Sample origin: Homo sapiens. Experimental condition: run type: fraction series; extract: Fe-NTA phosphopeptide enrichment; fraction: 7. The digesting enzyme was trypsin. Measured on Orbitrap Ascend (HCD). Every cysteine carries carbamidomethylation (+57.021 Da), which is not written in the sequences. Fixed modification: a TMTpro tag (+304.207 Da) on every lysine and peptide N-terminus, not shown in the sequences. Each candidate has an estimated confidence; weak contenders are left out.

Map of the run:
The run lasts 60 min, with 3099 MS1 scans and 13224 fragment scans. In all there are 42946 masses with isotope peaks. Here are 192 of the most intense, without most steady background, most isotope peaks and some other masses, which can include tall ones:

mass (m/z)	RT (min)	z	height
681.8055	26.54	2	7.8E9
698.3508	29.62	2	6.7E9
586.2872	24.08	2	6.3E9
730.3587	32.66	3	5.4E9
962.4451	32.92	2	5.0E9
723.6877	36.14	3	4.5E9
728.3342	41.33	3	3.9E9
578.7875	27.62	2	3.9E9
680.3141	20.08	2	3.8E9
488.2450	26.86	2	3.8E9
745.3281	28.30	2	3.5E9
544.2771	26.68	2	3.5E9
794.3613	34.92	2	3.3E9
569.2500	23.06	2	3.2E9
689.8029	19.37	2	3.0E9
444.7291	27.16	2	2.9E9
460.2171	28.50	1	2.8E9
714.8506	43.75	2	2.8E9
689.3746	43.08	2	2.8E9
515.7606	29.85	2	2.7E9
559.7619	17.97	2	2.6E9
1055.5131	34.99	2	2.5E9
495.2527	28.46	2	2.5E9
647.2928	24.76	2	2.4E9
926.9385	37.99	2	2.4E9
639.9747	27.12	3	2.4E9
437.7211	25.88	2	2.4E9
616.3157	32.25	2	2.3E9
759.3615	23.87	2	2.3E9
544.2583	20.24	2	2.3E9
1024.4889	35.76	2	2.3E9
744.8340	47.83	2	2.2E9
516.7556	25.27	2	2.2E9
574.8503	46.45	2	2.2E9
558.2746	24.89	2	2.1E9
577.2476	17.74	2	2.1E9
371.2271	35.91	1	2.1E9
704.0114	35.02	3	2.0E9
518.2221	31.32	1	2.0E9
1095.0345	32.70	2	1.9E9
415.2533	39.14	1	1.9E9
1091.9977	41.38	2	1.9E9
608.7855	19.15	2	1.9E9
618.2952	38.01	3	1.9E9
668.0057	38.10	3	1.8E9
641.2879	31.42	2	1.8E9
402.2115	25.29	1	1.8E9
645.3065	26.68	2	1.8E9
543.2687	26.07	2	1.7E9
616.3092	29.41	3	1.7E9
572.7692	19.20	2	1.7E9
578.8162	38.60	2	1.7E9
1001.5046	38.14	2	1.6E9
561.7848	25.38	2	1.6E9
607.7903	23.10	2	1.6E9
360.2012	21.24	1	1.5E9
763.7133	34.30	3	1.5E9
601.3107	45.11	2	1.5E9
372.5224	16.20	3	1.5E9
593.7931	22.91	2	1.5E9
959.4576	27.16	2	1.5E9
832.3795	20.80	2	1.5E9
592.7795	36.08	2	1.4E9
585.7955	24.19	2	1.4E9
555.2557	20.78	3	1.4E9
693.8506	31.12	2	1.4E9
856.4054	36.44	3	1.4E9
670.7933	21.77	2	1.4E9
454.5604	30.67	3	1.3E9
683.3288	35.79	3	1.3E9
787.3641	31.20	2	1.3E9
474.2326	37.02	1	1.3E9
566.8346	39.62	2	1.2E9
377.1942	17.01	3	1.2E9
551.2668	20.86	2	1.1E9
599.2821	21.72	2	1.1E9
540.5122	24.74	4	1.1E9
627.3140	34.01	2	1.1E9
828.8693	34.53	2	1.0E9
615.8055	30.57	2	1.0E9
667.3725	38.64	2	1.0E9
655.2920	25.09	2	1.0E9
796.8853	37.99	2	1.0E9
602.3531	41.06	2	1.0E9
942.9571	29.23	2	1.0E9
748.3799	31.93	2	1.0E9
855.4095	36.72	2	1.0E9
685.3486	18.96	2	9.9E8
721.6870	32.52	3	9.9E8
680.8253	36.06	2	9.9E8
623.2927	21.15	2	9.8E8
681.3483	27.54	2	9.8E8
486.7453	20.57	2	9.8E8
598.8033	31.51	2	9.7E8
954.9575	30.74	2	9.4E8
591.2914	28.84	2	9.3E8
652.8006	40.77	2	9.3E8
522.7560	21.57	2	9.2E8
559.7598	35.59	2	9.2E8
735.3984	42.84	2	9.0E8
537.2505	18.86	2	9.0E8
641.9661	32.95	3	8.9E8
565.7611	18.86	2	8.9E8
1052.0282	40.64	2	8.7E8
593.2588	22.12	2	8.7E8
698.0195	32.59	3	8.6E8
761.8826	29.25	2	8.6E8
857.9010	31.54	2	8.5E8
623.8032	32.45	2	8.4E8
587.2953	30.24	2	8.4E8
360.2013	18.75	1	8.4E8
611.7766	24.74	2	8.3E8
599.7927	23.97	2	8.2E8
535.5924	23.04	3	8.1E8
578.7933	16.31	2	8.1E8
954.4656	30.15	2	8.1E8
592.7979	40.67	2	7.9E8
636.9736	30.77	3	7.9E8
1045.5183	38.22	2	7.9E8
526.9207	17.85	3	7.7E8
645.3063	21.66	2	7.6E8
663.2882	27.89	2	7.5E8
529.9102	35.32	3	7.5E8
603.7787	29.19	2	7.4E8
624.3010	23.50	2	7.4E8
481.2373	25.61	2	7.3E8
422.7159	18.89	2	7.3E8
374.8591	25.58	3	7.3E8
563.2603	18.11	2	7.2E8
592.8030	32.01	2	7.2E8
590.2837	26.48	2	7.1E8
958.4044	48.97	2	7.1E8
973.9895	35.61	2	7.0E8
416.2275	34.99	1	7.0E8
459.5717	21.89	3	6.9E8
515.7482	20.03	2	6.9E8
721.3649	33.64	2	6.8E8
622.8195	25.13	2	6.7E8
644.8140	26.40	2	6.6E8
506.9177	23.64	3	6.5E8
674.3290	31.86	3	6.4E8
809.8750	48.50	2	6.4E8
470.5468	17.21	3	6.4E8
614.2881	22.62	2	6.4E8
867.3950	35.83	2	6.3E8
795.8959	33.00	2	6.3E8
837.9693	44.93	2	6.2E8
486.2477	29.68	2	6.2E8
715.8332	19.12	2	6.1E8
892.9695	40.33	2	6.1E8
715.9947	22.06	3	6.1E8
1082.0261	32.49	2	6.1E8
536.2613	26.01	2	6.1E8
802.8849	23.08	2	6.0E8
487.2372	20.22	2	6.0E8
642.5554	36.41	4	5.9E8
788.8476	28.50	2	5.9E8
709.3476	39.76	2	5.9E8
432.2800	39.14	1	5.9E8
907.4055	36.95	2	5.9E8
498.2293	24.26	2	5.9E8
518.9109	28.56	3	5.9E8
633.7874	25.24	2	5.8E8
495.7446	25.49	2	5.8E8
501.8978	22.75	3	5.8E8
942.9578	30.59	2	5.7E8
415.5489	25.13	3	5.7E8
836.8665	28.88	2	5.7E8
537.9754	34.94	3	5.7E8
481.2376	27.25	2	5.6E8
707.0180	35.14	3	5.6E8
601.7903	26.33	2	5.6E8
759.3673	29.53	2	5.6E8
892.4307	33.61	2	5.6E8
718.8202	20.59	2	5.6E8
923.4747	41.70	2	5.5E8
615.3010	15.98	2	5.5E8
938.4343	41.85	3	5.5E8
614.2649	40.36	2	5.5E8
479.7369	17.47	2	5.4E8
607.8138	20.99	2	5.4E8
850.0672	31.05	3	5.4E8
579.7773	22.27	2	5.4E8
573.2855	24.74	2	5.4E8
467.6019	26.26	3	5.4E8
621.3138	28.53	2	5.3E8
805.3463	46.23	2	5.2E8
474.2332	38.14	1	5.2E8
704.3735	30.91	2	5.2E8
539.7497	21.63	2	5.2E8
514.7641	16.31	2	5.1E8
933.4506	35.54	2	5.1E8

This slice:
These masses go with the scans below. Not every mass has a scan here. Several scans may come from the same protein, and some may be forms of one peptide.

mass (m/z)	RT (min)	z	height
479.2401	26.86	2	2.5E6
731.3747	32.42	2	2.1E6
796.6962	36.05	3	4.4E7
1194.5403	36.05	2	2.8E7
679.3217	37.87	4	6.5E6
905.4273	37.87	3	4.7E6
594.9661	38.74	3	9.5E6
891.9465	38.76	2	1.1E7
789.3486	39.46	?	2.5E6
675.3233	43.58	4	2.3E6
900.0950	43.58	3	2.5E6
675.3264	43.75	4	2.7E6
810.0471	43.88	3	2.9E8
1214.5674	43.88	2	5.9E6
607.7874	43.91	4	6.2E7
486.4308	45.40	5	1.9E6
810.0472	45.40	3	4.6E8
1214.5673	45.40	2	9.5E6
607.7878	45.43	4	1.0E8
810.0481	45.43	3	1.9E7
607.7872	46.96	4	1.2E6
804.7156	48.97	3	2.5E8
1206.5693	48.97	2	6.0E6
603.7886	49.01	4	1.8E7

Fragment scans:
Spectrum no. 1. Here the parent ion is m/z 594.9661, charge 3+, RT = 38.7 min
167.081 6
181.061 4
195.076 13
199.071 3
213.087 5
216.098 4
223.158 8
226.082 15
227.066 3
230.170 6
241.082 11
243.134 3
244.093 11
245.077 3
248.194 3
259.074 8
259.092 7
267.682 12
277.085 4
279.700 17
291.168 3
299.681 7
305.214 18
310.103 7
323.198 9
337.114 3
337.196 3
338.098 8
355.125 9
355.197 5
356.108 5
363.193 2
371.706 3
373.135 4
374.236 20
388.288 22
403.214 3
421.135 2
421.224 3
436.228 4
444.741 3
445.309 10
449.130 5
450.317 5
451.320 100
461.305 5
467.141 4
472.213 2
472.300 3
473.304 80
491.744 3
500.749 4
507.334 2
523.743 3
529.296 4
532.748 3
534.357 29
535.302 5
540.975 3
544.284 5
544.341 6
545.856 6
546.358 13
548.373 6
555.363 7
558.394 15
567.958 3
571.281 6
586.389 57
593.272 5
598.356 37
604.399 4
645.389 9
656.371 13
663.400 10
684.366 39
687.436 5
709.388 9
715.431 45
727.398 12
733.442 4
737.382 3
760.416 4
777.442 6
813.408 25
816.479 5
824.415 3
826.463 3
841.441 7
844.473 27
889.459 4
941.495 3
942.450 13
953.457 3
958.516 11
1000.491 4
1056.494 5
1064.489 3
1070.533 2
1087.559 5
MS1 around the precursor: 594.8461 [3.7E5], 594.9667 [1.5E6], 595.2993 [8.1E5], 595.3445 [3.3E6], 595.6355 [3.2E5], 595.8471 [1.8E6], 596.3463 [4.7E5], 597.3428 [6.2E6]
Annotation:
216.098 → int. EN-CO
226.082 → int. EN-H2O
241.082 → int. EE-H2O
243.134 → int. IE
244.093 → int. EN
259.074 → int. EM[Oxidation]-H2O
259.092 → int. EE
267.682 → y2-CH4SO++
277.085 → int. EM[Oxidation]
291.168 → y2-NH3++
299.681 → y2++
305.214 → intact tag
355.125 → int. EEN-H2O
355.197 → y3-H2O++
373.135 → int. EEN
421.224 → y4++
451.320 → y1
472.213 → b1
473.304 → b2-H3PO4
534.357 → y2-CH4SO
571.281 → b2
586.389 → b3-H3PO4
598.356 → y2
656.371 → a3
663.400 → y3-CH4SO
684.366 → b3
709.388 → y3-H2O
715.431 → b4-H3PO4
727.398 → y3
777.442 → y4-CH4SO
813.408 → b4
824.415 → y4-NH3
841.441 → y4
844.473 → b5-H3PO4
942.450 → b5
953.457 → y5-NH3
958.516 → b6-H3PO4
1056.494 → b6
1087.559 → b7-H3PO4
Ranked matches:
1. S[Phospho]VIEENEM[Oxidation]K	0.99

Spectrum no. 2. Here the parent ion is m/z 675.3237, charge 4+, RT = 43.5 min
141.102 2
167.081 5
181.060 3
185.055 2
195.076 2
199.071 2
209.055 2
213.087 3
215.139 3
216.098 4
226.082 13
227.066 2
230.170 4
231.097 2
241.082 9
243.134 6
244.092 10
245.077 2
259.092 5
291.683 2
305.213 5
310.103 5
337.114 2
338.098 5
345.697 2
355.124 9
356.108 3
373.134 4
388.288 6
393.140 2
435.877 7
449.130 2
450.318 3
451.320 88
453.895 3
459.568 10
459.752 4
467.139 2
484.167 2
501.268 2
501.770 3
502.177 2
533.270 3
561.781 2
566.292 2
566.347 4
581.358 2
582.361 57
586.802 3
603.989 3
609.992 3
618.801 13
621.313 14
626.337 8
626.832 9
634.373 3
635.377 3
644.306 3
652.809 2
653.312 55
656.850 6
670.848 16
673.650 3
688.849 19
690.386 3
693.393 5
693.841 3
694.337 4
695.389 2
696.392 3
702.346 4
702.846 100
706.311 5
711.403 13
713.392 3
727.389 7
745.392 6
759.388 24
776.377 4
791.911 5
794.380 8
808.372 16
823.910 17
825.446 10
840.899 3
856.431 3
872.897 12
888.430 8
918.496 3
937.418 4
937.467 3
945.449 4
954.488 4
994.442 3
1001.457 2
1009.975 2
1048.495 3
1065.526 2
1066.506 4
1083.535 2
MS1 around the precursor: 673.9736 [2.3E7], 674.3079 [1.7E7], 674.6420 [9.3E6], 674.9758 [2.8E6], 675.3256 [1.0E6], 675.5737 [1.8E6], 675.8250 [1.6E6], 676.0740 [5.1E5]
Annotation:
215.139 → int. IE-CO
216.098 → int. EN-CO
226.082 → int. EN-H2O
231.097 → int. EE-CO
241.082 → int. EE-H2O
243.134 → int. IE
244.092 → int. EN
259.092 → int. EE
291.683 → y2++
305.213 → intact tag
345.697 → b3++
355.124 → int. EEN-H2O
373.134 → int. EEN
451.320 → y1
459.752 → b5++
502.177 → int. EENE
533.270 → b6++
561.781 → b7++
582.361 → y2
618.801 → b8++
653.312 → b9-H3PO4++
690.386 → b3
693.393 → y3-H2O
702.846 → b10-H3PO4++
711.403 → y3
759.388 → b11-H3PO4++
808.372 → b11++
823.910 → b12-H3PO4++
825.446 → y4
872.897 → b12++
888.430 → b13-H3PO4++
918.496 → b5
937.418 → b13++
937.467 → y5-NH3
945.449 → b14-H3PO4++
954.488 → y5
994.442 → b14++
1009.975 → b15-H3PO4++
1065.526 → b6
1066.506 → y6-NH3
1083.535 → y6
Ranked matches:
1. NRDVEM[Oxidation]GNS[Phospho]VIEENEMK	0.99

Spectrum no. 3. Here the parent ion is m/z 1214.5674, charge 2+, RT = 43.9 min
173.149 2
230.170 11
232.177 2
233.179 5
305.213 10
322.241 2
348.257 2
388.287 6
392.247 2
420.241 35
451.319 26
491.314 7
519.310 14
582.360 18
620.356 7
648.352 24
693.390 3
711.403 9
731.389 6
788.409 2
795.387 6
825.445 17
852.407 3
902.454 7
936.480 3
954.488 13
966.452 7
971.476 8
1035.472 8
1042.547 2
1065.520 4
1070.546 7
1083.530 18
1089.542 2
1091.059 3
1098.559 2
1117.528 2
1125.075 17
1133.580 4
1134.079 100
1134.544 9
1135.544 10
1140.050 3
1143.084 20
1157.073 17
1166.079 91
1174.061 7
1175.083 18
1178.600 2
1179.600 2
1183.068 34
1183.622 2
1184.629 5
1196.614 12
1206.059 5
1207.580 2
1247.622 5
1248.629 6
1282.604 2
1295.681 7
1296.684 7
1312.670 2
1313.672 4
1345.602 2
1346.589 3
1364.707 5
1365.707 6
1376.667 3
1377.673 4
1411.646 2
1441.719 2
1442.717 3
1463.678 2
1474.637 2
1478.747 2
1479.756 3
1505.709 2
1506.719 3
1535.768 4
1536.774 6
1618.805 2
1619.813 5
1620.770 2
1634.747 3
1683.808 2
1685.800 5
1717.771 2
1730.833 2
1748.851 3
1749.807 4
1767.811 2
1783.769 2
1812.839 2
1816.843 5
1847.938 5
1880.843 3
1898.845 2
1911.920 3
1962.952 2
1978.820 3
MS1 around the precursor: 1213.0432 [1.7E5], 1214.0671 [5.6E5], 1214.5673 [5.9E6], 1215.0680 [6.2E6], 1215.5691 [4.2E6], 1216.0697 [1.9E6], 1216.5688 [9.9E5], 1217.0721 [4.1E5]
Relative to scan 2, this peptide measures about 270.15 Da lighter. Shared peaks include that scan's y1, y2, y3, y4, y5 and y6. Shifted by that mass: scan 2's b3 to 420.241 (b1 here), b5 to 648.352 (b3 here), b6 to 795.387 (b4 here).
Annotation:
305.213 → intact tag
392.247 → a1
420.241 → b1
451.319 → y1
491.314 → a2
519.310 → b2
582.360 → y2
620.356 → a3
648.352 → b3
693.390 → y3-H2O
711.403 → y3
731.389 → b4-CH4SO
788.409 → b5-CH4SO
795.387 → b4
825.445 → y4
852.407 → b5
902.454 → b6-CH4SO
936.480 → y5-H2O
954.488 → y5
966.452 → b6
1035.472 → b7-H3PO4
1065.520 → y6-H2O
1083.530 → y6
1134.544 → b8-H3PO4
1135.544 → b8-H3PO4 isotope
1178.600 → y7-H2O
1179.600 → y7-H2O isotope
1196.614 → y7
1206.059 → parent-NH3++
1247.622 → b9-H3PO4
1248.629 → b9-H3PO4 isotope
1295.681 → y8
1296.684 → y8 isotope
1345.602 → b9
1364.707 → y9-H3PO4
1365.707 → y9-H3PO4 isotope
1376.667 → b10-H3PO4
1377.673 → b10-H3PO4 isotope
1474.637 → b10
1478.747 → y10-H3PO4
1505.709 → b11-H3PO4
1506.719 → b11-H3PO4 isotope
1535.768 → y11-H3PO4
1536.774 → y11-H3PO4 isotope
Ranked matches:
1. DVEM[Oxidation]GNS[Phospho]VIEENEMK	0.99

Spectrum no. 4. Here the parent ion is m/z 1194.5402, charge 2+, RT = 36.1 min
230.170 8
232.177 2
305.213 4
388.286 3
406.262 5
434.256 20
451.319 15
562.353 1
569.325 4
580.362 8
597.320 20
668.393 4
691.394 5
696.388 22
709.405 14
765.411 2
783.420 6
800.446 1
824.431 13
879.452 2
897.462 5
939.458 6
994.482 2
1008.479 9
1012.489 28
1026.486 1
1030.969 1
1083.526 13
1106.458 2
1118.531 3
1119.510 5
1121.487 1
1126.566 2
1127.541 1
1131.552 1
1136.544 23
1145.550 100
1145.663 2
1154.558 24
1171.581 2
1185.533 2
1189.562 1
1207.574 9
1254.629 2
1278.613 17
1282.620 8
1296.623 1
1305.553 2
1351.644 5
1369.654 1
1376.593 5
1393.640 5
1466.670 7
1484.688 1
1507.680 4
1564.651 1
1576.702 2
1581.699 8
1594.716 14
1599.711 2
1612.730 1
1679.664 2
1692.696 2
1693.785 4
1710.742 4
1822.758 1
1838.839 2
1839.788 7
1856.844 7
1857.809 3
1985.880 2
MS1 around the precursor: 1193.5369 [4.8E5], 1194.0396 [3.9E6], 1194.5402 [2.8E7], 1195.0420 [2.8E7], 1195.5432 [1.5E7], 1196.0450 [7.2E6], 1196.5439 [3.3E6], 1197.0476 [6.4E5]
Annotation:
305.213 → intact tag
406.262 → a1
434.256 → b1
451.319 → y1
562.353 → y2-H2O
569.325 → a2
580.362 → y2
597.320 → b2
668.393 → a3
691.394 → y3-H2O
696.388 → b3
709.405 → y3
765.411 → b4-H2O
783.420 → b4
824.431 → y4
879.452 → b5-H2O
897.462 → b5
939.458 → y5
994.482 → b6-H2O
1008.479 → y6-H3PO4
1012.489 → b6
1083.526 → b7
1106.458 → y6
1126.566 → a8
1136.544 → b8-H2O
1145.550 → parent-H3PO4++
1154.558 → b8
1185.533 → parent-H2O++
1207.574 → y8-H3PO4
1254.629 → a9
1278.613 → y9-H3PO4
1282.620 → b9
1305.553 → y8
1351.644 → b10-H3PO4
1376.593 → y9
1393.640 → y10-H3PO4
1466.670 → b11-H3PO4
1507.680 → y11-H3PO4
1564.651 → b11
1581.699 → b12-H3PO4
1594.716 → y12-H3PO4
1679.664 → b12
1692.696 → y12
1693.785 → y13-H3PO4
1710.742 → b13-H3PO4
1839.788 → b14-H3PO4
1856.844 → y14-H3PO4
Ranked matches:
1. EYVSNDAAQS[Phospho]DDEEK	0.99

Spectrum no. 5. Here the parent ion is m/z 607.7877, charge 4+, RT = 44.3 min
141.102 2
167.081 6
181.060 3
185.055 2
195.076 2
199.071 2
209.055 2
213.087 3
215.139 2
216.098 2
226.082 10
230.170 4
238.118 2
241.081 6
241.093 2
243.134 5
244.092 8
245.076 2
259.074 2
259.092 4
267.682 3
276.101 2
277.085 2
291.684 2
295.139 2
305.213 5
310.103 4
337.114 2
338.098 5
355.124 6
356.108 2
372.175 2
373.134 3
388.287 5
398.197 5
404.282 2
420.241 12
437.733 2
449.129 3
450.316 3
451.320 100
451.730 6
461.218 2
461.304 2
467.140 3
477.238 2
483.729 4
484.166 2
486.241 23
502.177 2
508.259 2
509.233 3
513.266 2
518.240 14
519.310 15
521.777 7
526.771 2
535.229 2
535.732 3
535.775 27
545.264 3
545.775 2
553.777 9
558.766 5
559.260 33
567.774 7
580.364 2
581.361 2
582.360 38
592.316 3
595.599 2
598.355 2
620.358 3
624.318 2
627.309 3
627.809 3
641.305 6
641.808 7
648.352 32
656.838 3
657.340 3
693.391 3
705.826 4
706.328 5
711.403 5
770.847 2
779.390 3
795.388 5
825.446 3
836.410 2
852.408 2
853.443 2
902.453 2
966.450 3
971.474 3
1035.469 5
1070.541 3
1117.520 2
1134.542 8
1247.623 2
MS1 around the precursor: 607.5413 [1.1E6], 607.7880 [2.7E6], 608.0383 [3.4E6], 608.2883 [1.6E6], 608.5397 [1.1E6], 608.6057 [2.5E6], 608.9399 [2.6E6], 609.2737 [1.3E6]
Same neutral mass as scan 3, in a different charge state and at about the same time. Recurring here: that scan's b3, b4, b5, b6, y1, y2, y3 and y4.
Annotation:
215.139 → int. IE-CO
216.098 → int. EN-CO
226.082 → int. EN-H2O
241.081 → int. EE-H2O
243.134 → int. IE
244.092 → int. EN
259.074 → int. EM[Oxidation]-H2O
259.092 → int. EE
277.085 → int. EM[Oxidation]
291.684 → y2++
305.213 → intact tag
355.124 → int. EEN-H2O
372.175 → int. IEE
373.134 → int. EEN
420.241 → b1
451.320 → y1
502.177 → int. EENE
519.310 → b2
582.360 → y2
620.358 → a3
648.352 → b3
693.391 → y3-H2O
711.403 → y3
795.388 → b4
825.446 → y4
852.408 → b5
902.453 → b6-CH4SO
966.450 → b6
1035.469 → b7-H3PO4
1134.542 → b8-H3PO4
1247.623 → b9-H3PO4
Ranked matches:
1. DVEM[Oxidation]GNS[Phospho]VIEENEMK	0.99

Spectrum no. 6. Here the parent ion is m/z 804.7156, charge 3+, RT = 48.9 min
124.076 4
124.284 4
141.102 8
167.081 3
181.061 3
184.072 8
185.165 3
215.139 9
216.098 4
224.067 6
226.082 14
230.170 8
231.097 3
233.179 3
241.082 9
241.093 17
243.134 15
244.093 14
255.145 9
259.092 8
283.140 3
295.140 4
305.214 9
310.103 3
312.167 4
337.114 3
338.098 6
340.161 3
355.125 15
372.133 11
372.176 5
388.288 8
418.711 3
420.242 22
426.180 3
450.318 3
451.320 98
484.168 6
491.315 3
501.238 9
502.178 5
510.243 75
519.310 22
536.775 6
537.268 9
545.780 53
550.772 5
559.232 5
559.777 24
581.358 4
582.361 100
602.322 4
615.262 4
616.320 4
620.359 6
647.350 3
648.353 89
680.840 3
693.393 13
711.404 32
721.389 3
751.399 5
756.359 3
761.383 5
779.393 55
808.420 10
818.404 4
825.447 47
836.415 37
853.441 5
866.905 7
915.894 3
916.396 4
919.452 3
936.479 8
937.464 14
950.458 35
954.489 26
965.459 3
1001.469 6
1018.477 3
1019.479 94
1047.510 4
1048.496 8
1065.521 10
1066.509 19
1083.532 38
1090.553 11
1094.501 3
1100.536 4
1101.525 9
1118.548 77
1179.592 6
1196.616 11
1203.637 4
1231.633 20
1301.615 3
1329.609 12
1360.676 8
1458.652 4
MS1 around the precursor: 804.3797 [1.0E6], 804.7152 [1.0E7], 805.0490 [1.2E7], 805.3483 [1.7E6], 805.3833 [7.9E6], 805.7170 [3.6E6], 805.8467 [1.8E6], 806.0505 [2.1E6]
Compared with scan 3, this peptide measures about 16.00 Da lighter. Shared peaks include that scan's b3, y1, y2, y3, y4, y5, y6 and y7. Shifted by that mass: that scan's b4 to 779.393, b5 to 836.415, b6 to 950.458, b9 to 1329.609, b10 to 1458.652.
Annotation:
215.139 → int. IE-CO
216.098 → int. EN-CO
226.082 → int. EN-H2O
231.097 → int. EE-CO
241.082 → int. EE-H2O
243.134 → int. IE
244.093 → int. EN
259.092 → int. EE
305.214 → intact tag
372.176 → int. IEE
420.242 → b1
451.320 → y1
491.315 → a2
502.178 → int. EENE
519.310 → b2
582.361 → y2
620.359 → a3
648.353 → b3
693.393 → y3-H2O
711.404 → y3
751.399 → a4
761.383 → b4-H2O
779.393 → b4
808.420 → y4-NH3
818.404 → b5-H2O
825.447 → y4
836.415 → b5
936.479 → y5-H2O
937.464 → y5-NH3
950.458 → b6
954.489 → y5
1019.479 → b7-H3PO4
1065.521 → y6-H2O
1066.509 → y6-NH3
1083.532 → y6
1118.548 → b8-H3PO4
1179.592 → y7-NH3
1196.616 → y7
1231.633 → b9-H3PO4
1301.615 → a9
1329.609 → b9
1360.676 → b10-H3PO4
1458.652 → b10
Ranked matches:
1. DVEMGNS[Phospho]VIEENEMK	0.99

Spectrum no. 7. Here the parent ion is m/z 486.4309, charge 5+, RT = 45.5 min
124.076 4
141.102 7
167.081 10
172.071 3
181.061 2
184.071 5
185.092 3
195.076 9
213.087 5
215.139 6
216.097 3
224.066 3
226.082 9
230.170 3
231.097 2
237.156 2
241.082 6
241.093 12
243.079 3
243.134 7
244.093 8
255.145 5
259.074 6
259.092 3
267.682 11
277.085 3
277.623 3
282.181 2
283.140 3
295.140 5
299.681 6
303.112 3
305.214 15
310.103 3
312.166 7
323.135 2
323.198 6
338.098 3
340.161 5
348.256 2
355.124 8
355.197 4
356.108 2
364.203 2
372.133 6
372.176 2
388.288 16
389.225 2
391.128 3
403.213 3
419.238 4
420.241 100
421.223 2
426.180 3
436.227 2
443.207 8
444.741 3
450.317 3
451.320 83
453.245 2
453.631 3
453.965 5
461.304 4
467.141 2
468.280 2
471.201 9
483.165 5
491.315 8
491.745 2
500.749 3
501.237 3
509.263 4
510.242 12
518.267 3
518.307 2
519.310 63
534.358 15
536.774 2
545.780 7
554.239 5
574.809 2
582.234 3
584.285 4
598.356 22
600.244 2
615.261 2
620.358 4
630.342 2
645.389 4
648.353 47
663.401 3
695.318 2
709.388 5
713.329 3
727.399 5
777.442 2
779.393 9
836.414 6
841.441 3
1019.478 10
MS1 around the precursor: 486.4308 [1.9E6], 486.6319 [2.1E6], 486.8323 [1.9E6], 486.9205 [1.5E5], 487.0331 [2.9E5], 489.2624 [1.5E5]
Same neutral mass as scan 3, at another charge, but 2 min later. A modification may sit on another residue here, which would move the fragments between the two sites. Shared peaks include that scan's b1, b2, b3 and y1.
Annotation:
172.071 → int. GN
215.139 → int. IE-CO
216.097 → int. EN-CO
226.082 → int. EN-H2O
231.097 → int. EE-CO
241.082 → int. EE-H2O
243.134 → int. IE
244.093 → int. EN
259.074 → int. EM[Oxidation]-H2O
259.092 → int. EE
267.682 → y2-CH4SO++
277.085 → int. EM[Oxidation]
299.681 → y2++
303.112 → int. MGN
305.214 → intact tag
355.197 → y3-H2O++
364.203 → y3++
372.176 → int. IEE
389.225 → y4-CH4SO++
391.128 → int. NEM[Oxidation]
420.241 → b1
421.223 → y4++
451.320 → y1
491.315 → a2
519.310 → b2
534.358 → y2-CH4SO
598.356 → y2
620.358 → a3
630.342 → b3-H2O
648.353 → b3
663.401 → y3-CH4SO
709.388 → y3-H2O
727.399 → y3
777.442 → y4-CH4SO
779.393 → b4
836.414 → b5
841.441 → y4
1019.478 → b7-H3PO4
Ranked matches:
1. DVEMGNS[Phospho]VIEENEM[Oxidation]K	0.99

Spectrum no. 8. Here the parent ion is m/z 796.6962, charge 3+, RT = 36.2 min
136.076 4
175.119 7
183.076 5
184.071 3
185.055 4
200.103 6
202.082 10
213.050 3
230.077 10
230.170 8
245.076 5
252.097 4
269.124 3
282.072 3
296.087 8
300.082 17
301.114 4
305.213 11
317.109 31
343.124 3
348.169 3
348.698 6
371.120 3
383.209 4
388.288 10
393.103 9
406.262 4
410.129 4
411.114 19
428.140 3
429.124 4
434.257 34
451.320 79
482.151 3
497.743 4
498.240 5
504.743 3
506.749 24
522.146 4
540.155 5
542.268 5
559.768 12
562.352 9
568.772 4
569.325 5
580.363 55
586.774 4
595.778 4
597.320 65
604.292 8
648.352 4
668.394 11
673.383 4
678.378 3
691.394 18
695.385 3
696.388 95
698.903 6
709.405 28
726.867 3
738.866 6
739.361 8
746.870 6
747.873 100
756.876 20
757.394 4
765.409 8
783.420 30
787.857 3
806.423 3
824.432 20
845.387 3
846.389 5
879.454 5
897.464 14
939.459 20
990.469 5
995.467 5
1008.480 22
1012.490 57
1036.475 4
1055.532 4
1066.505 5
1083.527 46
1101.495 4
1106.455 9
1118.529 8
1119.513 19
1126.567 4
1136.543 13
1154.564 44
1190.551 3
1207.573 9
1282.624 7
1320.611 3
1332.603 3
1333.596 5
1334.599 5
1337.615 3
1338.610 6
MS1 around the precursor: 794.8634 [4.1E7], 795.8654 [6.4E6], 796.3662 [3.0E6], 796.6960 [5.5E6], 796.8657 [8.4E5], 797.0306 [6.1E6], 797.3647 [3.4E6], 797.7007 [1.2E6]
Same neutral mass as scan 4, in a different charge state and at about the same time. The peaks in common include that scan's b8, b9, y1, y2, y3, y4, y5 and y6.
Annotation:
136.076 → Y immonium
184.071 → int. SN-H2O
200.103 → int. AQ
202.082 → int. SN
230.077 → int. ND
245.076 → int. DE
301.114 → int. NDA
305.213 → intact tag
317.109 → int. SND
406.262 → a1
434.257 → b1
451.320 → y1
504.743 → y6-H3PO4++
562.352 → y2-H2O
568.772 → y7-H3PO4++
569.325 → a2
580.363 → y2
597.320 → b2
604.292 → y8-H3PO4++
668.394 → a3
678.378 → b3-H2O
691.394 → y3-H2O
696.388 → b3
709.405 → y3
765.409 → b4-H2O
783.420 → b4
806.423 → y4-H2O
824.432 → y4
879.454 → b5-H2O
897.464 → b5
939.459 → y5
995.467 → b6-NH3
1008.480 → y6-H3PO4
1012.490 → b6
1055.532 → a7
1066.505 → b7-NH3
1083.527 → b7
1106.455 → y6
1126.567 → a8
1154.564 → b8
1207.573 → y8-H3PO4
1282.624 → b9
Ranked matches:
1. EYVSNDAAQS[Phospho]DDEEK	0.99

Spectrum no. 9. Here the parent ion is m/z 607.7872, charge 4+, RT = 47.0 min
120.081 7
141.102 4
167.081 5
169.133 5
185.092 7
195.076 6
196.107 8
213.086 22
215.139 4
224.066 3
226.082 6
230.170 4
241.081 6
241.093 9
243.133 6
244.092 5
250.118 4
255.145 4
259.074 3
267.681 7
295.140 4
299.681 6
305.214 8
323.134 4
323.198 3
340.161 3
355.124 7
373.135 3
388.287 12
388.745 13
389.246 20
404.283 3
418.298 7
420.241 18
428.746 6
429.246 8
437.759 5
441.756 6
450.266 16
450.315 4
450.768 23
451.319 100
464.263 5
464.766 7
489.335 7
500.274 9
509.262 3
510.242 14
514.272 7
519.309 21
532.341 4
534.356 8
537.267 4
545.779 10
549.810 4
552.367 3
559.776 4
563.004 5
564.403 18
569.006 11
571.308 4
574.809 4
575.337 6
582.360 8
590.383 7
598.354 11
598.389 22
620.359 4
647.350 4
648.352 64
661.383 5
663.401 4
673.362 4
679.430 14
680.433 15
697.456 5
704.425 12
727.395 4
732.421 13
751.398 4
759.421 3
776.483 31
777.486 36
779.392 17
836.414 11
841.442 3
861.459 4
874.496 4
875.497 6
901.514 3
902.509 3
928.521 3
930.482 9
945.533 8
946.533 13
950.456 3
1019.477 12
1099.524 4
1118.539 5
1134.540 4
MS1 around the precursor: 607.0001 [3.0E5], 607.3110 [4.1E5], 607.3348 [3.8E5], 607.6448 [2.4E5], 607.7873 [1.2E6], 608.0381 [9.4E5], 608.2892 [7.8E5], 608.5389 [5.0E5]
Same neutral mass as scan 3, in a different charge state, but 3 min later. A modification may sit on another residue here, which would move the fragments between the two sites. Recurring here: that scan's b1, b2, b3 and y1.
Annotation:
267.681 → y2-CH4SO++
299.681 → y2++
305.214 → intact tag
355.124 → int. EEN-H2O
373.135 → int. EEN
420.241 → b1
451.319 → y1
519.309 → b2
534.356 → y2-CH4SO
598.354 → y2
620.359 → a3
648.352 → b3
663.401 → y3-CH4SO
727.395 → y3
751.398 → a4
779.392 → b4
836.414 → b5
841.442 → y4
950.456 → b6
1019.477 → b7-H3PO4
1099.524 → y6
1118.539 → b8-H3PO4
Ranked matches:
1. DVEMGNS[Phospho]VIEENEM[Oxidation]K	0.99

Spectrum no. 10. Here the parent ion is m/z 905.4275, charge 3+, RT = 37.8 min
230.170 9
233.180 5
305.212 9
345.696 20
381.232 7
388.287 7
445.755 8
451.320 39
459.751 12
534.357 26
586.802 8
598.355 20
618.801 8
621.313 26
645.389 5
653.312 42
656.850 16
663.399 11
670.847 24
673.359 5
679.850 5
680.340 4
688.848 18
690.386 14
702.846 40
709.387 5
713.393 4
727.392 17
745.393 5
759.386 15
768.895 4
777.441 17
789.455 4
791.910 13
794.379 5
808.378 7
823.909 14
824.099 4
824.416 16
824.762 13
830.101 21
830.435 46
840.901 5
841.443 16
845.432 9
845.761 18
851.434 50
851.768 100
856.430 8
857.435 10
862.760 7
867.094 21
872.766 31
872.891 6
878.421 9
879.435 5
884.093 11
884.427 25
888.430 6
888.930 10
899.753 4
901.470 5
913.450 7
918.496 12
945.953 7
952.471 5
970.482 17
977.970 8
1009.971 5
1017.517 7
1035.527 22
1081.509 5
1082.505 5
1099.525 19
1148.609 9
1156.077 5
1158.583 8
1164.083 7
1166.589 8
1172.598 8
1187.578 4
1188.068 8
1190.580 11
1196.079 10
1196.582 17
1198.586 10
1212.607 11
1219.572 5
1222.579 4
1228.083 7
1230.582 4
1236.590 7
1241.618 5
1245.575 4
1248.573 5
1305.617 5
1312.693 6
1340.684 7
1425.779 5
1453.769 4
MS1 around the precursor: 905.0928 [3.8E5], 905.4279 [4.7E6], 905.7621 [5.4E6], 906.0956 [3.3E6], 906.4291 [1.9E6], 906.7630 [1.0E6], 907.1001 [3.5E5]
Against scan 2, the neutral mass is about 15.99 Da heavier. Shared peaks include that scan's b3, b3++, b5, b5++, b8++, b11++, b12++ and y1. Moved by the same mass: that scan's y2 to 598.355, y3 to 727.392, y4 to 841.443, y5 to 970.482, y6 to 1099.525.
Annotation:
305.212 → intact tag
345.696 → b3++
451.320 → y1
459.751 → b5++
534.357 → y2-CH4SO
598.355 → y2
618.801 → b8++
653.312 → b9-H3PO4++
663.399 → y3-CH4SO
673.359 → b3-NH3
690.386 → b3
702.846 → b10-H3PO4++
709.387 → y3-H2O
727.392 → y3
759.386 → b11-H3PO4++
777.441 → y4-CH4SO
789.455 → b4
808.378 → b11++
823.909 → b12-H3PO4++
824.416 → y4-NH3
841.443 → y4
872.766 → parent-H3PO4+++
872.891 → b12++
884.093 → parent-CH4SO+++
884.427 → parent-CH4SO+++ isotope
888.430 → b13-H3PO4++
888.930 → b13-H3PO4++ isotope
899.753 → parent-NH3+++
901.470 → b5-NH3
918.496 → b5
952.471 → y5-H2O
970.482 → y5
1009.971 → b15-H3PO4++
1035.527 → y6-CH4SO
1081.509 → y6-H2O
1082.505 → y6-NH3
1099.525 → y6
1148.609 → y7-CH4SO
1172.598 → b8-CH4SO
1212.607 → y7
1219.572 → b8-NH3
1236.590 → b8
1305.617 → b9-H3PO4
Ranked matches:
1. NRDVEM[Oxidation]GNS[Phospho]VIEENEM[Oxidation]K	0.99

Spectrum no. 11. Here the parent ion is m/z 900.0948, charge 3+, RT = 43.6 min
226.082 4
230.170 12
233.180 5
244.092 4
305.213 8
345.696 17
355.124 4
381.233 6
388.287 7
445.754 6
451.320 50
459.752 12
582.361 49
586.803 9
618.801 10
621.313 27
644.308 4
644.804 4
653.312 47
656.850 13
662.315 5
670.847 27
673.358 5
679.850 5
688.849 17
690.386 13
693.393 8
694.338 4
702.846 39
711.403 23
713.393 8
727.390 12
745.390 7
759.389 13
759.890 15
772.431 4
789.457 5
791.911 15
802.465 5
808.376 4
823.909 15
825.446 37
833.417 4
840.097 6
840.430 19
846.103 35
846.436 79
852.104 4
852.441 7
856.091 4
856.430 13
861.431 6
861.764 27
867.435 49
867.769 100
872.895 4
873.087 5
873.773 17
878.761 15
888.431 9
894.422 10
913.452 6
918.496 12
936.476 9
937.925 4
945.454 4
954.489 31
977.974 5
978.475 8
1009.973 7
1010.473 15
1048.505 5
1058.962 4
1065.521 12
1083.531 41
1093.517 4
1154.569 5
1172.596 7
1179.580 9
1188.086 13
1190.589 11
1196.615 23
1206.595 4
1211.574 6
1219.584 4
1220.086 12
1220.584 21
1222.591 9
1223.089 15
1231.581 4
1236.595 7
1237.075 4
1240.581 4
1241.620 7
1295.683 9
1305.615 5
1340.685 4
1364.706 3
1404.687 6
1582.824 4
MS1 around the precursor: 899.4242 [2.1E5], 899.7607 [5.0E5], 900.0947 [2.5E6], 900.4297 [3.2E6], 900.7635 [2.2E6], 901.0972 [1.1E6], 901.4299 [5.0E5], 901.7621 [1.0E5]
The same neutral mass as scan 2, in a different charge state and at about the same time. The peaks in common include scan 2's b11++, b12++, y1, y2, y3, y4, y5 and y6.
Annotation:
226.082 → int. EN-H2O
244.092 → int. EN
305.213 → intact tag
345.696 → b3++
451.320 → y1
459.752 → b5++
582.361 → y2
618.801 → b8++
653.312 → b9-H3PO4++
673.358 → b3-NH3
690.386 → b3
693.393 → y3-H2O
702.846 → b10-H3PO4++
711.403 → y3
759.389 → b11-H3PO4++
759.890 → b11-H3PO4++ isotope
772.431 → b4-NH3
789.457 → b4
808.376 → b11++
823.909 → b12-H3PO4++
825.446 → y4
867.435 → parent-H3PO4+++
867.769 → parent-H3PO4+++ isotope
872.895 → b12++
878.761 → parent-CH4SO+++
888.431 → b13-H3PO4++
894.422 → parent-NH3+++
918.496 → b5
936.476 → y5-H2O
945.454 → b14-H3PO4++
954.489 → y5
1009.973 → b15-H3PO4++
1010.473 → b15-H3PO4++ isotope
1048.505 → b6-NH3
1058.962 → b15++
1083.531 → y6
1172.596 → b8-CH4SO
1179.580 → y7-NH3
1196.615 → y7
1236.595 → b8
1295.683 → y8
1305.615 → b9-H3PO4
1364.706 → y9-H3PO4
1404.687 → b10-H3PO4
Ranked matches:
1. NRDVEM[Oxidation]GNS[Phospho]VIEENEMK	0.99

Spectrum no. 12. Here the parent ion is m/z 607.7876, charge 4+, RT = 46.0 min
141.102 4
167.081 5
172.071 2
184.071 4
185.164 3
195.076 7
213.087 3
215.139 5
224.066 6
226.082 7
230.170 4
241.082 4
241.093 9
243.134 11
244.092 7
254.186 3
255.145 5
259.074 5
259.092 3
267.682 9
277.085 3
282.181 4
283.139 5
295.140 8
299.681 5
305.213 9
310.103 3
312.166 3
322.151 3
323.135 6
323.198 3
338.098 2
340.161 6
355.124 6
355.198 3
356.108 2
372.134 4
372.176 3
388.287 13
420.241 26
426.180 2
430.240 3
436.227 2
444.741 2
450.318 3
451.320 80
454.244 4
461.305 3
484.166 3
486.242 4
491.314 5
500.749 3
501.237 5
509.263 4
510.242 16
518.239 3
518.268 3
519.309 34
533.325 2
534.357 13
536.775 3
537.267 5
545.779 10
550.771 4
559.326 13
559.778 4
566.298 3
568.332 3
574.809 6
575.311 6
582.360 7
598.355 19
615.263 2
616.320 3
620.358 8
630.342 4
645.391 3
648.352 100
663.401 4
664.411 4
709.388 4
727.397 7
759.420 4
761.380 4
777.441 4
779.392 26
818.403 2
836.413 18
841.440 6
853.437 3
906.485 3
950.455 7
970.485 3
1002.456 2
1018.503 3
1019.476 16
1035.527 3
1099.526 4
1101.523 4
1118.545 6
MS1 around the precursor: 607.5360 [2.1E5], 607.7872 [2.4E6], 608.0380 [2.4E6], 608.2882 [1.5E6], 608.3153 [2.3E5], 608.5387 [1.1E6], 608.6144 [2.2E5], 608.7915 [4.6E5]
Same precursor as scan 5, but 2 min later. A modification may sit on another residue here, which would move the fragments between the two sites. The peaks in common include that scan's b1, b2, b3 and y1.
Annotation:
172.071 → int. GN
215.139 → int. IE-CO
226.082 → int. EN-H2O
241.082 → int. EE-H2O
243.134 → int. IE
244.092 → int. EN
259.074 → int. EM[Oxidation]-H2O
259.092 → int. EE
267.682 → y2-CH4SO++
277.085 → int. EM[Oxidation]
299.681 → y2++
305.213 → intact tag
355.198 → y3-H2O++
372.176 → int. IEE
420.241 → b1
451.320 → y1
491.314 → a2
519.309 → b2
534.357 → y2-CH4SO
598.355 → y2
620.358 → a3
630.342 → b3-H2O
648.352 → b3
663.401 → y3-CH4SO
709.388 → y3-H2O
727.397 → y3
761.380 → b4-H2O
777.441 → y4-CH4SO
779.392 → b4
818.403 → b5-H2O
836.413 → b5
841.440 → y4
906.485 → y5-CH4SO
950.455 → b6
970.485 → y5
1019.476 → b7-H3PO4
1035.527 → y6-CH4SO
1099.526 → y6
1118.545 → b8-H3PO4
Ranked matches:
1. DVEMGNS[Phospho]VIEENEM[Oxidation]K	0.99

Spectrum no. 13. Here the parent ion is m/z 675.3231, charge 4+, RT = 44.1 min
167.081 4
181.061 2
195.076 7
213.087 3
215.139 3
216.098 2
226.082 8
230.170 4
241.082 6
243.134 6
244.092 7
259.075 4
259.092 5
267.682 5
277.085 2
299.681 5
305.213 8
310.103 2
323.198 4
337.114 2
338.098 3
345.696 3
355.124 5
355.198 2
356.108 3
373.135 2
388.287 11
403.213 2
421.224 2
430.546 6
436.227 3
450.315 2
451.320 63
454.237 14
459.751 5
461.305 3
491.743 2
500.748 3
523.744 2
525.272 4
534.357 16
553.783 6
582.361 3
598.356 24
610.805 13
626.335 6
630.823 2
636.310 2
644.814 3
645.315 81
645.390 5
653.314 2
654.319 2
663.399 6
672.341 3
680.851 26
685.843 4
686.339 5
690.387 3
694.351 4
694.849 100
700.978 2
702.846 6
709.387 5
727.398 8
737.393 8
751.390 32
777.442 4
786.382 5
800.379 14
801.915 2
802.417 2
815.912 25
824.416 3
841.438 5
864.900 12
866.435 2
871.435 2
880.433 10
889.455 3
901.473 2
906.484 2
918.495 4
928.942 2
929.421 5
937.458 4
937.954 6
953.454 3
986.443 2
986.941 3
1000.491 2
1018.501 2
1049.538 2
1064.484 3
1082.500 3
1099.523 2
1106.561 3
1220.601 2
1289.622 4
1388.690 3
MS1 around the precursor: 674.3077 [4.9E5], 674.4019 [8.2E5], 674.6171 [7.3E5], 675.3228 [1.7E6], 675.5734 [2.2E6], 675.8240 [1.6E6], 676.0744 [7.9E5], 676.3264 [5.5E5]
The same neutral mass as scan 11, at another charge and at about the same time. A modification may sit on another residue here, which would move the fragments between the two sites. Recurring here: scan 11's b3, b3++, b5, b5++ and y1.
Annotation:
215.139 → int. IE-CO
216.098 → int. EN-CO
226.082 → int. EN-H2O
241.082 → int. EE-H2O
243.134 → int. IE
244.092 → int. EN
259.075 → int. EM[Oxidation]-H2O
259.092 → int. EE
267.682 → y2-CH4SO++
277.085 → int. EM[Oxidation]
299.681 → y2++
305.213 → intact tag
345.696 → b3++
355.124 → int. EEN-H2O
355.198 → y3-H2O++
373.135 → int. EEN
421.224 → y4++
451.320 → y1
459.751 → b5++
525.272 → b6++
534.357 → y2-CH4SO
553.783 → b7++
598.356 → y2
610.805 → b8++
645.315 → b9-H3PO4++
663.399 → y3-CH4SO
690.387 → b3
694.849 → b10-H3PO4++
709.387 → y3-H2O
727.398 → y3
751.390 → b11-H3PO4++
777.442 → y4-CH4SO
800.379 → b11++
815.912 → b12-H3PO4++
824.416 → y4-NH3
841.438 → y4
864.900 → b12++
880.433 → b13-H3PO4++
901.473 → b5-NH3
906.484 → y5-CH4SO
918.495 → b5
929.421 → b13++
937.458 → b14-H3PO4++
937.954 → b14-H3PO4++ isotope
953.454 → y5-NH3
986.443 → b14++
986.941 → b14++ isotope
1049.538 → b6
1082.500 → y6-NH3
1099.523 → y6
1106.561 → b7
1220.601 → b8
1289.622 → b9-H3PO4
1388.690 → b10-H3PO4
Ranked matches:
1. NRDVEMGNS[Phospho]VIEENEM[Oxidation]K	0.99

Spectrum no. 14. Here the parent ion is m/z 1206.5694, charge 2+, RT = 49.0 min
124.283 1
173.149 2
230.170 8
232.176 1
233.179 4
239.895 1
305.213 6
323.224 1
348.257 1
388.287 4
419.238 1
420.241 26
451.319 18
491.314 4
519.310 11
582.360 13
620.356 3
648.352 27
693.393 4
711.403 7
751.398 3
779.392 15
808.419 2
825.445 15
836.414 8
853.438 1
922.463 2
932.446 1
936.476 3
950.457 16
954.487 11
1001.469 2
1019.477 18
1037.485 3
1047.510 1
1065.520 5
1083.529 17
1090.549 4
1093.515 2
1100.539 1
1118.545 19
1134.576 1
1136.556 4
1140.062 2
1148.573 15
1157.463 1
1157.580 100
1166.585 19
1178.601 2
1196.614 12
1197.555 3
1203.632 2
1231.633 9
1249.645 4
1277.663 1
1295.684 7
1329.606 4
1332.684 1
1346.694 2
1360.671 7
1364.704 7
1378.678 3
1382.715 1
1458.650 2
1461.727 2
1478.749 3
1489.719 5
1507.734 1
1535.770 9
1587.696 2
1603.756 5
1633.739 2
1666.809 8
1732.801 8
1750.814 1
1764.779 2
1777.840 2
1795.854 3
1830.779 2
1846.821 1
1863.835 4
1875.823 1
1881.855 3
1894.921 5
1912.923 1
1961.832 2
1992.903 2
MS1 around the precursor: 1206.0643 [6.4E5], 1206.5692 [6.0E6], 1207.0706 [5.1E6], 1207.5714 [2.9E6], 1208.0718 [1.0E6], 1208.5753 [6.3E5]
Same neutral mass as scan 6, at another charge and at about the same time. Shared peaks include scan 6's b10, y1, y2, y3, y4, y5, y6 and y7.
Annotation:
305.213 → intact tag
420.241 → b1
451.319 → y1
491.314 → a2
519.310 → b2
582.360 → y2
620.356 → a3
648.352 → b3
693.393 → y3-H2O
711.403 → y3
751.398 → a4
779.392 → b4
808.419 → y4-NH3
825.445 → y4
836.414 → b5
922.463 → a6
932.446 → b6-H2O
936.476 → y5-H2O
950.457 → b6
954.487 → y5
1019.477 → b7-H3PO4
1065.520 → y6-H2O
1083.529 → y6
1118.545 → b8-H3PO4
1157.580 → parent-H3PO4++
1178.601 → y7-H2O
1196.614 → y7
1197.555 → parent-H2O++
1231.633 → b9-H3PO4
1277.663 → y8-H2O
1295.684 → y8
1329.606 → b9
1360.671 → b10-H3PO4
1364.704 → y9-H3PO4
1458.650 → b10
1478.749 → y10-H3PO4
1489.719 → b11-H3PO4
1535.770 → y11-H3PO4
1587.696 → b11
1603.756 → b12-H3PO4
1633.739 → y11
1666.809 → y12-H3PO4
1732.801 → b13-H3PO4
1764.779 → y12
1795.854 → y13-H3PO4
1830.779 → b13
1863.835 → b14-H3PO4
1875.823 → y13-H2O
1894.921 → y14-H3PO4
1961.832 → b14
1992.903 → y14
Ranked matches:
1. DVEMGNS[Phospho]VIEENEMK	0.99

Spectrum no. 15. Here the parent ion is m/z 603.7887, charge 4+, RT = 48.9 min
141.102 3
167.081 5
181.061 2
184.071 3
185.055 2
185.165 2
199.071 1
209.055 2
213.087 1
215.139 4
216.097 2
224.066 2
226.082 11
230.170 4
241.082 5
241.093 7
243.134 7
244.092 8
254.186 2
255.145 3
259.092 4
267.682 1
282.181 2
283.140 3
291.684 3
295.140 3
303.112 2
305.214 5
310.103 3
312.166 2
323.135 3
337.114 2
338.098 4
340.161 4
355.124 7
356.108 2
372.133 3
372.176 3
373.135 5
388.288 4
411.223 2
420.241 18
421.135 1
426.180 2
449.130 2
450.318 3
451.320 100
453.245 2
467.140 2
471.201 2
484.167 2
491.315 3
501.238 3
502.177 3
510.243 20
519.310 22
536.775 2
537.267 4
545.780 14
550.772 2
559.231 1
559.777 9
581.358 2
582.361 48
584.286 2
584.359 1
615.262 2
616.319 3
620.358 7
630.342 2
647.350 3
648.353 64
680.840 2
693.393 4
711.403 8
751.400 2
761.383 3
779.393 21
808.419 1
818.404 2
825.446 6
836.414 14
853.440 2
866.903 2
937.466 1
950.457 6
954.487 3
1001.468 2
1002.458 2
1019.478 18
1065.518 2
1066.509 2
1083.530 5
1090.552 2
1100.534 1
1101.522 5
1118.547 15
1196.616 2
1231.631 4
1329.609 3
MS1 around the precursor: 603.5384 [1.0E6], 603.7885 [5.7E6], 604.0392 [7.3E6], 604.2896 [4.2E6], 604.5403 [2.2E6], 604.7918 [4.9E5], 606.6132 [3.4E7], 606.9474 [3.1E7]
Same neutral mass as scan 6, in a different charge state and at about the same time. The peaks in common include scan 6's b9, y1, y2, y3, y4, y5, y6 and y7.
Annotation:
215.139 → int. IE-CO
216.097 → int. EN-CO
226.082 → int. EN-H2O
241.082 → int. EE-H2O
243.134 → int. IE
244.092 → int. EN
259.092 → int. EE
291.684 → y2++
303.112 → int. MGN
305.214 → intact tag
355.124 → int. EEN-H2O
372.176 → int. IEE
373.135 → int. EEN
420.241 → b1
451.320 → y1
491.315 → a2
502.177 → int. EENE
519.310 → b2
582.361 → y2
620.358 → a3
630.342 → b3-H2O
648.353 → b3
693.393 → y3-H2O
711.403 → y3
751.400 → a4
761.383 → b4-H2O
779.393 → b4
808.419 → y4-NH3
818.404 → b5-H2O
825.446 → y4
836.414 → b5
937.466 → y5-NH3
950.457 → b6
954.487 → y5
1019.478 → b7-H3PO4
1065.518 → y6-H2O
1066.509 → y6-NH3
1083.530 → y6
1118.547 → b8-H3PO4
1196.616 → y7
1231.631 → b9-H3PO4
1329.609 → b9
Ranked matches:
1. DVEMGNS[Phospho]VIEENEMK	0.99

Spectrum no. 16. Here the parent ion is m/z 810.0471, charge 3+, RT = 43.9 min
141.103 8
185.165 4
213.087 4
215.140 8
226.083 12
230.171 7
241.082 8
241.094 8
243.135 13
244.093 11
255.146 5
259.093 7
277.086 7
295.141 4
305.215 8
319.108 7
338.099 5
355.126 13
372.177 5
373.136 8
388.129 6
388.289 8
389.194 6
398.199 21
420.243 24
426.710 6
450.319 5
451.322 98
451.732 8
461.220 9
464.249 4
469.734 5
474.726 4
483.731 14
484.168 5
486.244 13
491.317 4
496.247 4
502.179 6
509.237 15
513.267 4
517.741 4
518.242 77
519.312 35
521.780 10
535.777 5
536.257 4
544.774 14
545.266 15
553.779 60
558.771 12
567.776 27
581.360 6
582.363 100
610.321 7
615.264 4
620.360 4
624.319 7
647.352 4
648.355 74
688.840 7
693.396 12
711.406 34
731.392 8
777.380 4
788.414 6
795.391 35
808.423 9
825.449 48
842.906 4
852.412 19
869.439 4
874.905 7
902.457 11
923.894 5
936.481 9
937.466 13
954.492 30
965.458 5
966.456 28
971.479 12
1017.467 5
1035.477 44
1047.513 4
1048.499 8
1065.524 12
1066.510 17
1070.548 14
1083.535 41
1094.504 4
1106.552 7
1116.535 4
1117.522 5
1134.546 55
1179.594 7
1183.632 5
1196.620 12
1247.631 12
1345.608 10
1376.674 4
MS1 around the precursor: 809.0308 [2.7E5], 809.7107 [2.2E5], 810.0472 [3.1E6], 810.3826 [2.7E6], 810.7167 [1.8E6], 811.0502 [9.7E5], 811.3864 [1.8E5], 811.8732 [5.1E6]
Same neutral mass as scan 9, in a different charge state, but 3 min earlier. A modification may sit on another residue here, which would move the fragments between the two sites. Recurring here: scan 9's b1, b2, b3 and y1.
Annotation:
215.140 → int. IE-CO
226.083 → int. EN-H2O
241.082 → int. EE-H2O
243.135 → int. IE
244.093 → int. EN
259.093 → int. EE
277.086 → int. EM[Oxidation]
305.215 → intact tag
319.108 → int. M[Oxidation]GN
355.126 → int. EEN-H2O
372.177 → int. IEE
373.136 → int. EEN
420.243 → b1
451.322 → y1
491.317 → a2
502.179 → int. EENE
519.312 → b2
582.363 → y2
620.360 → a3
648.355 → b3
693.396 → y3-H2O
711.406 → y3
731.392 → b4-CH4SO
788.414 → b5-CH4SO
795.391 → b4
808.423 → y4-NH3
825.449 → y4
852.412 → b5
902.457 → b6-CH4SO
936.481 → y5-H2O
937.466 → y5-NH3
954.492 → y5
966.456 → b6
1035.477 → b7-H3PO4
1065.524 → y6-H2O
1066.510 → y6-NH3
1083.535 → y6
1134.546 → b8-H3PO4
1179.594 → y7-NH3
1196.620 → y7
1247.631 → b9-H3PO4
1345.608 → b9
1376.674 → b10-H3PO4
Ranked matches:
1. DVEM[Oxidation]GNS[Phospho]VIEENEMK	0.99

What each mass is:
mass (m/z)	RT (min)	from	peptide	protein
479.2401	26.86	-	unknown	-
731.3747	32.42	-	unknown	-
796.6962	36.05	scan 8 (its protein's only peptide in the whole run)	EYVSNDAAQS[Phospho]DDEEK	WDR44 (rests on one peptide)
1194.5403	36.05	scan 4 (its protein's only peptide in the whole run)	EYVSNDAAQS[Phospho]DDEEK	WDR44 (rests on one peptide)
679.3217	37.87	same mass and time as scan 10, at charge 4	NRDVEM[Oxidation]GNS[Phospho]VIEENEM[Oxidation]K	SLC1A3
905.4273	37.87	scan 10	NRDVEM[Oxidation]GNS[Phospho]VIEENEM[Oxidation]K	SLC1A3
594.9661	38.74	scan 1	S[Phospho]VIEENEM[Oxidation]K	SLC1A3
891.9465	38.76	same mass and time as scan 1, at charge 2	S[Phospho]VIEENEM[Oxidation]K	SLC1A3
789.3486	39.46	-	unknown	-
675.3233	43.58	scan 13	NRDVEMGNS[Phospho]VIEENEM[Oxidation]K	SLC1A3
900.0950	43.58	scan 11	NRDVEM[Oxidation]GNS[Phospho]VIEENEMK	SLC1A3
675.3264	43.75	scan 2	NRDVEM[Oxidation]GNS[Phospho]VIEENEMK	SLC1A3
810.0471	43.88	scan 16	DVEM[Oxidation]GNS[Phospho]VIEENEMK	SLC1A3
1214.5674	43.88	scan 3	DVEM[Oxidation]GNS[Phospho]VIEENEMK	SLC1A3
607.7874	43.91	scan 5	DVEM[Oxidation]GNS[Phospho]VIEENEMK	SLC1A3
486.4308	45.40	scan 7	DVEMGNS[Phospho]VIEENEM[Oxidation]K	SLC1A3
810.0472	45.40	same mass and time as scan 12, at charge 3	DVEMGNS[Phospho]VIEENEM[Oxidation]K	SLC1A3
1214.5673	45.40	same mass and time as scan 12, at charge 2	DVEMGNS[Phospho]VIEENEM[Oxidation]K	SLC1A3
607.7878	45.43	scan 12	DVEMGNS[Phospho]VIEENEM[Oxidation]K	SLC1A3
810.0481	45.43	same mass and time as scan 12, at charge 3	DVEMGNS[Phospho]VIEENEM[Oxidation]K	SLC1A3
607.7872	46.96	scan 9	DVEMGNS[Phospho]VIEENEM[Oxidation]K	SLC1A3
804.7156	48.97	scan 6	DVEMGNS[Phospho]VIEENEMK	SLC1A3
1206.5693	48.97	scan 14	DVEMGNS[Phospho]VIEENEMK	SLC1A3
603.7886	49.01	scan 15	DVEMGNS[Phospho]VIEENEMK	SLC1A3

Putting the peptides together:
- Scans 1, 2, 3, 5, 6, 7, 9, 10, 11, 12, 13, 14, 15 and 16: 3 peptides of Excitatory amino acid transporter 1 (SLC1A3, P43003). These scans cover residues 504-520 of its 542 residues.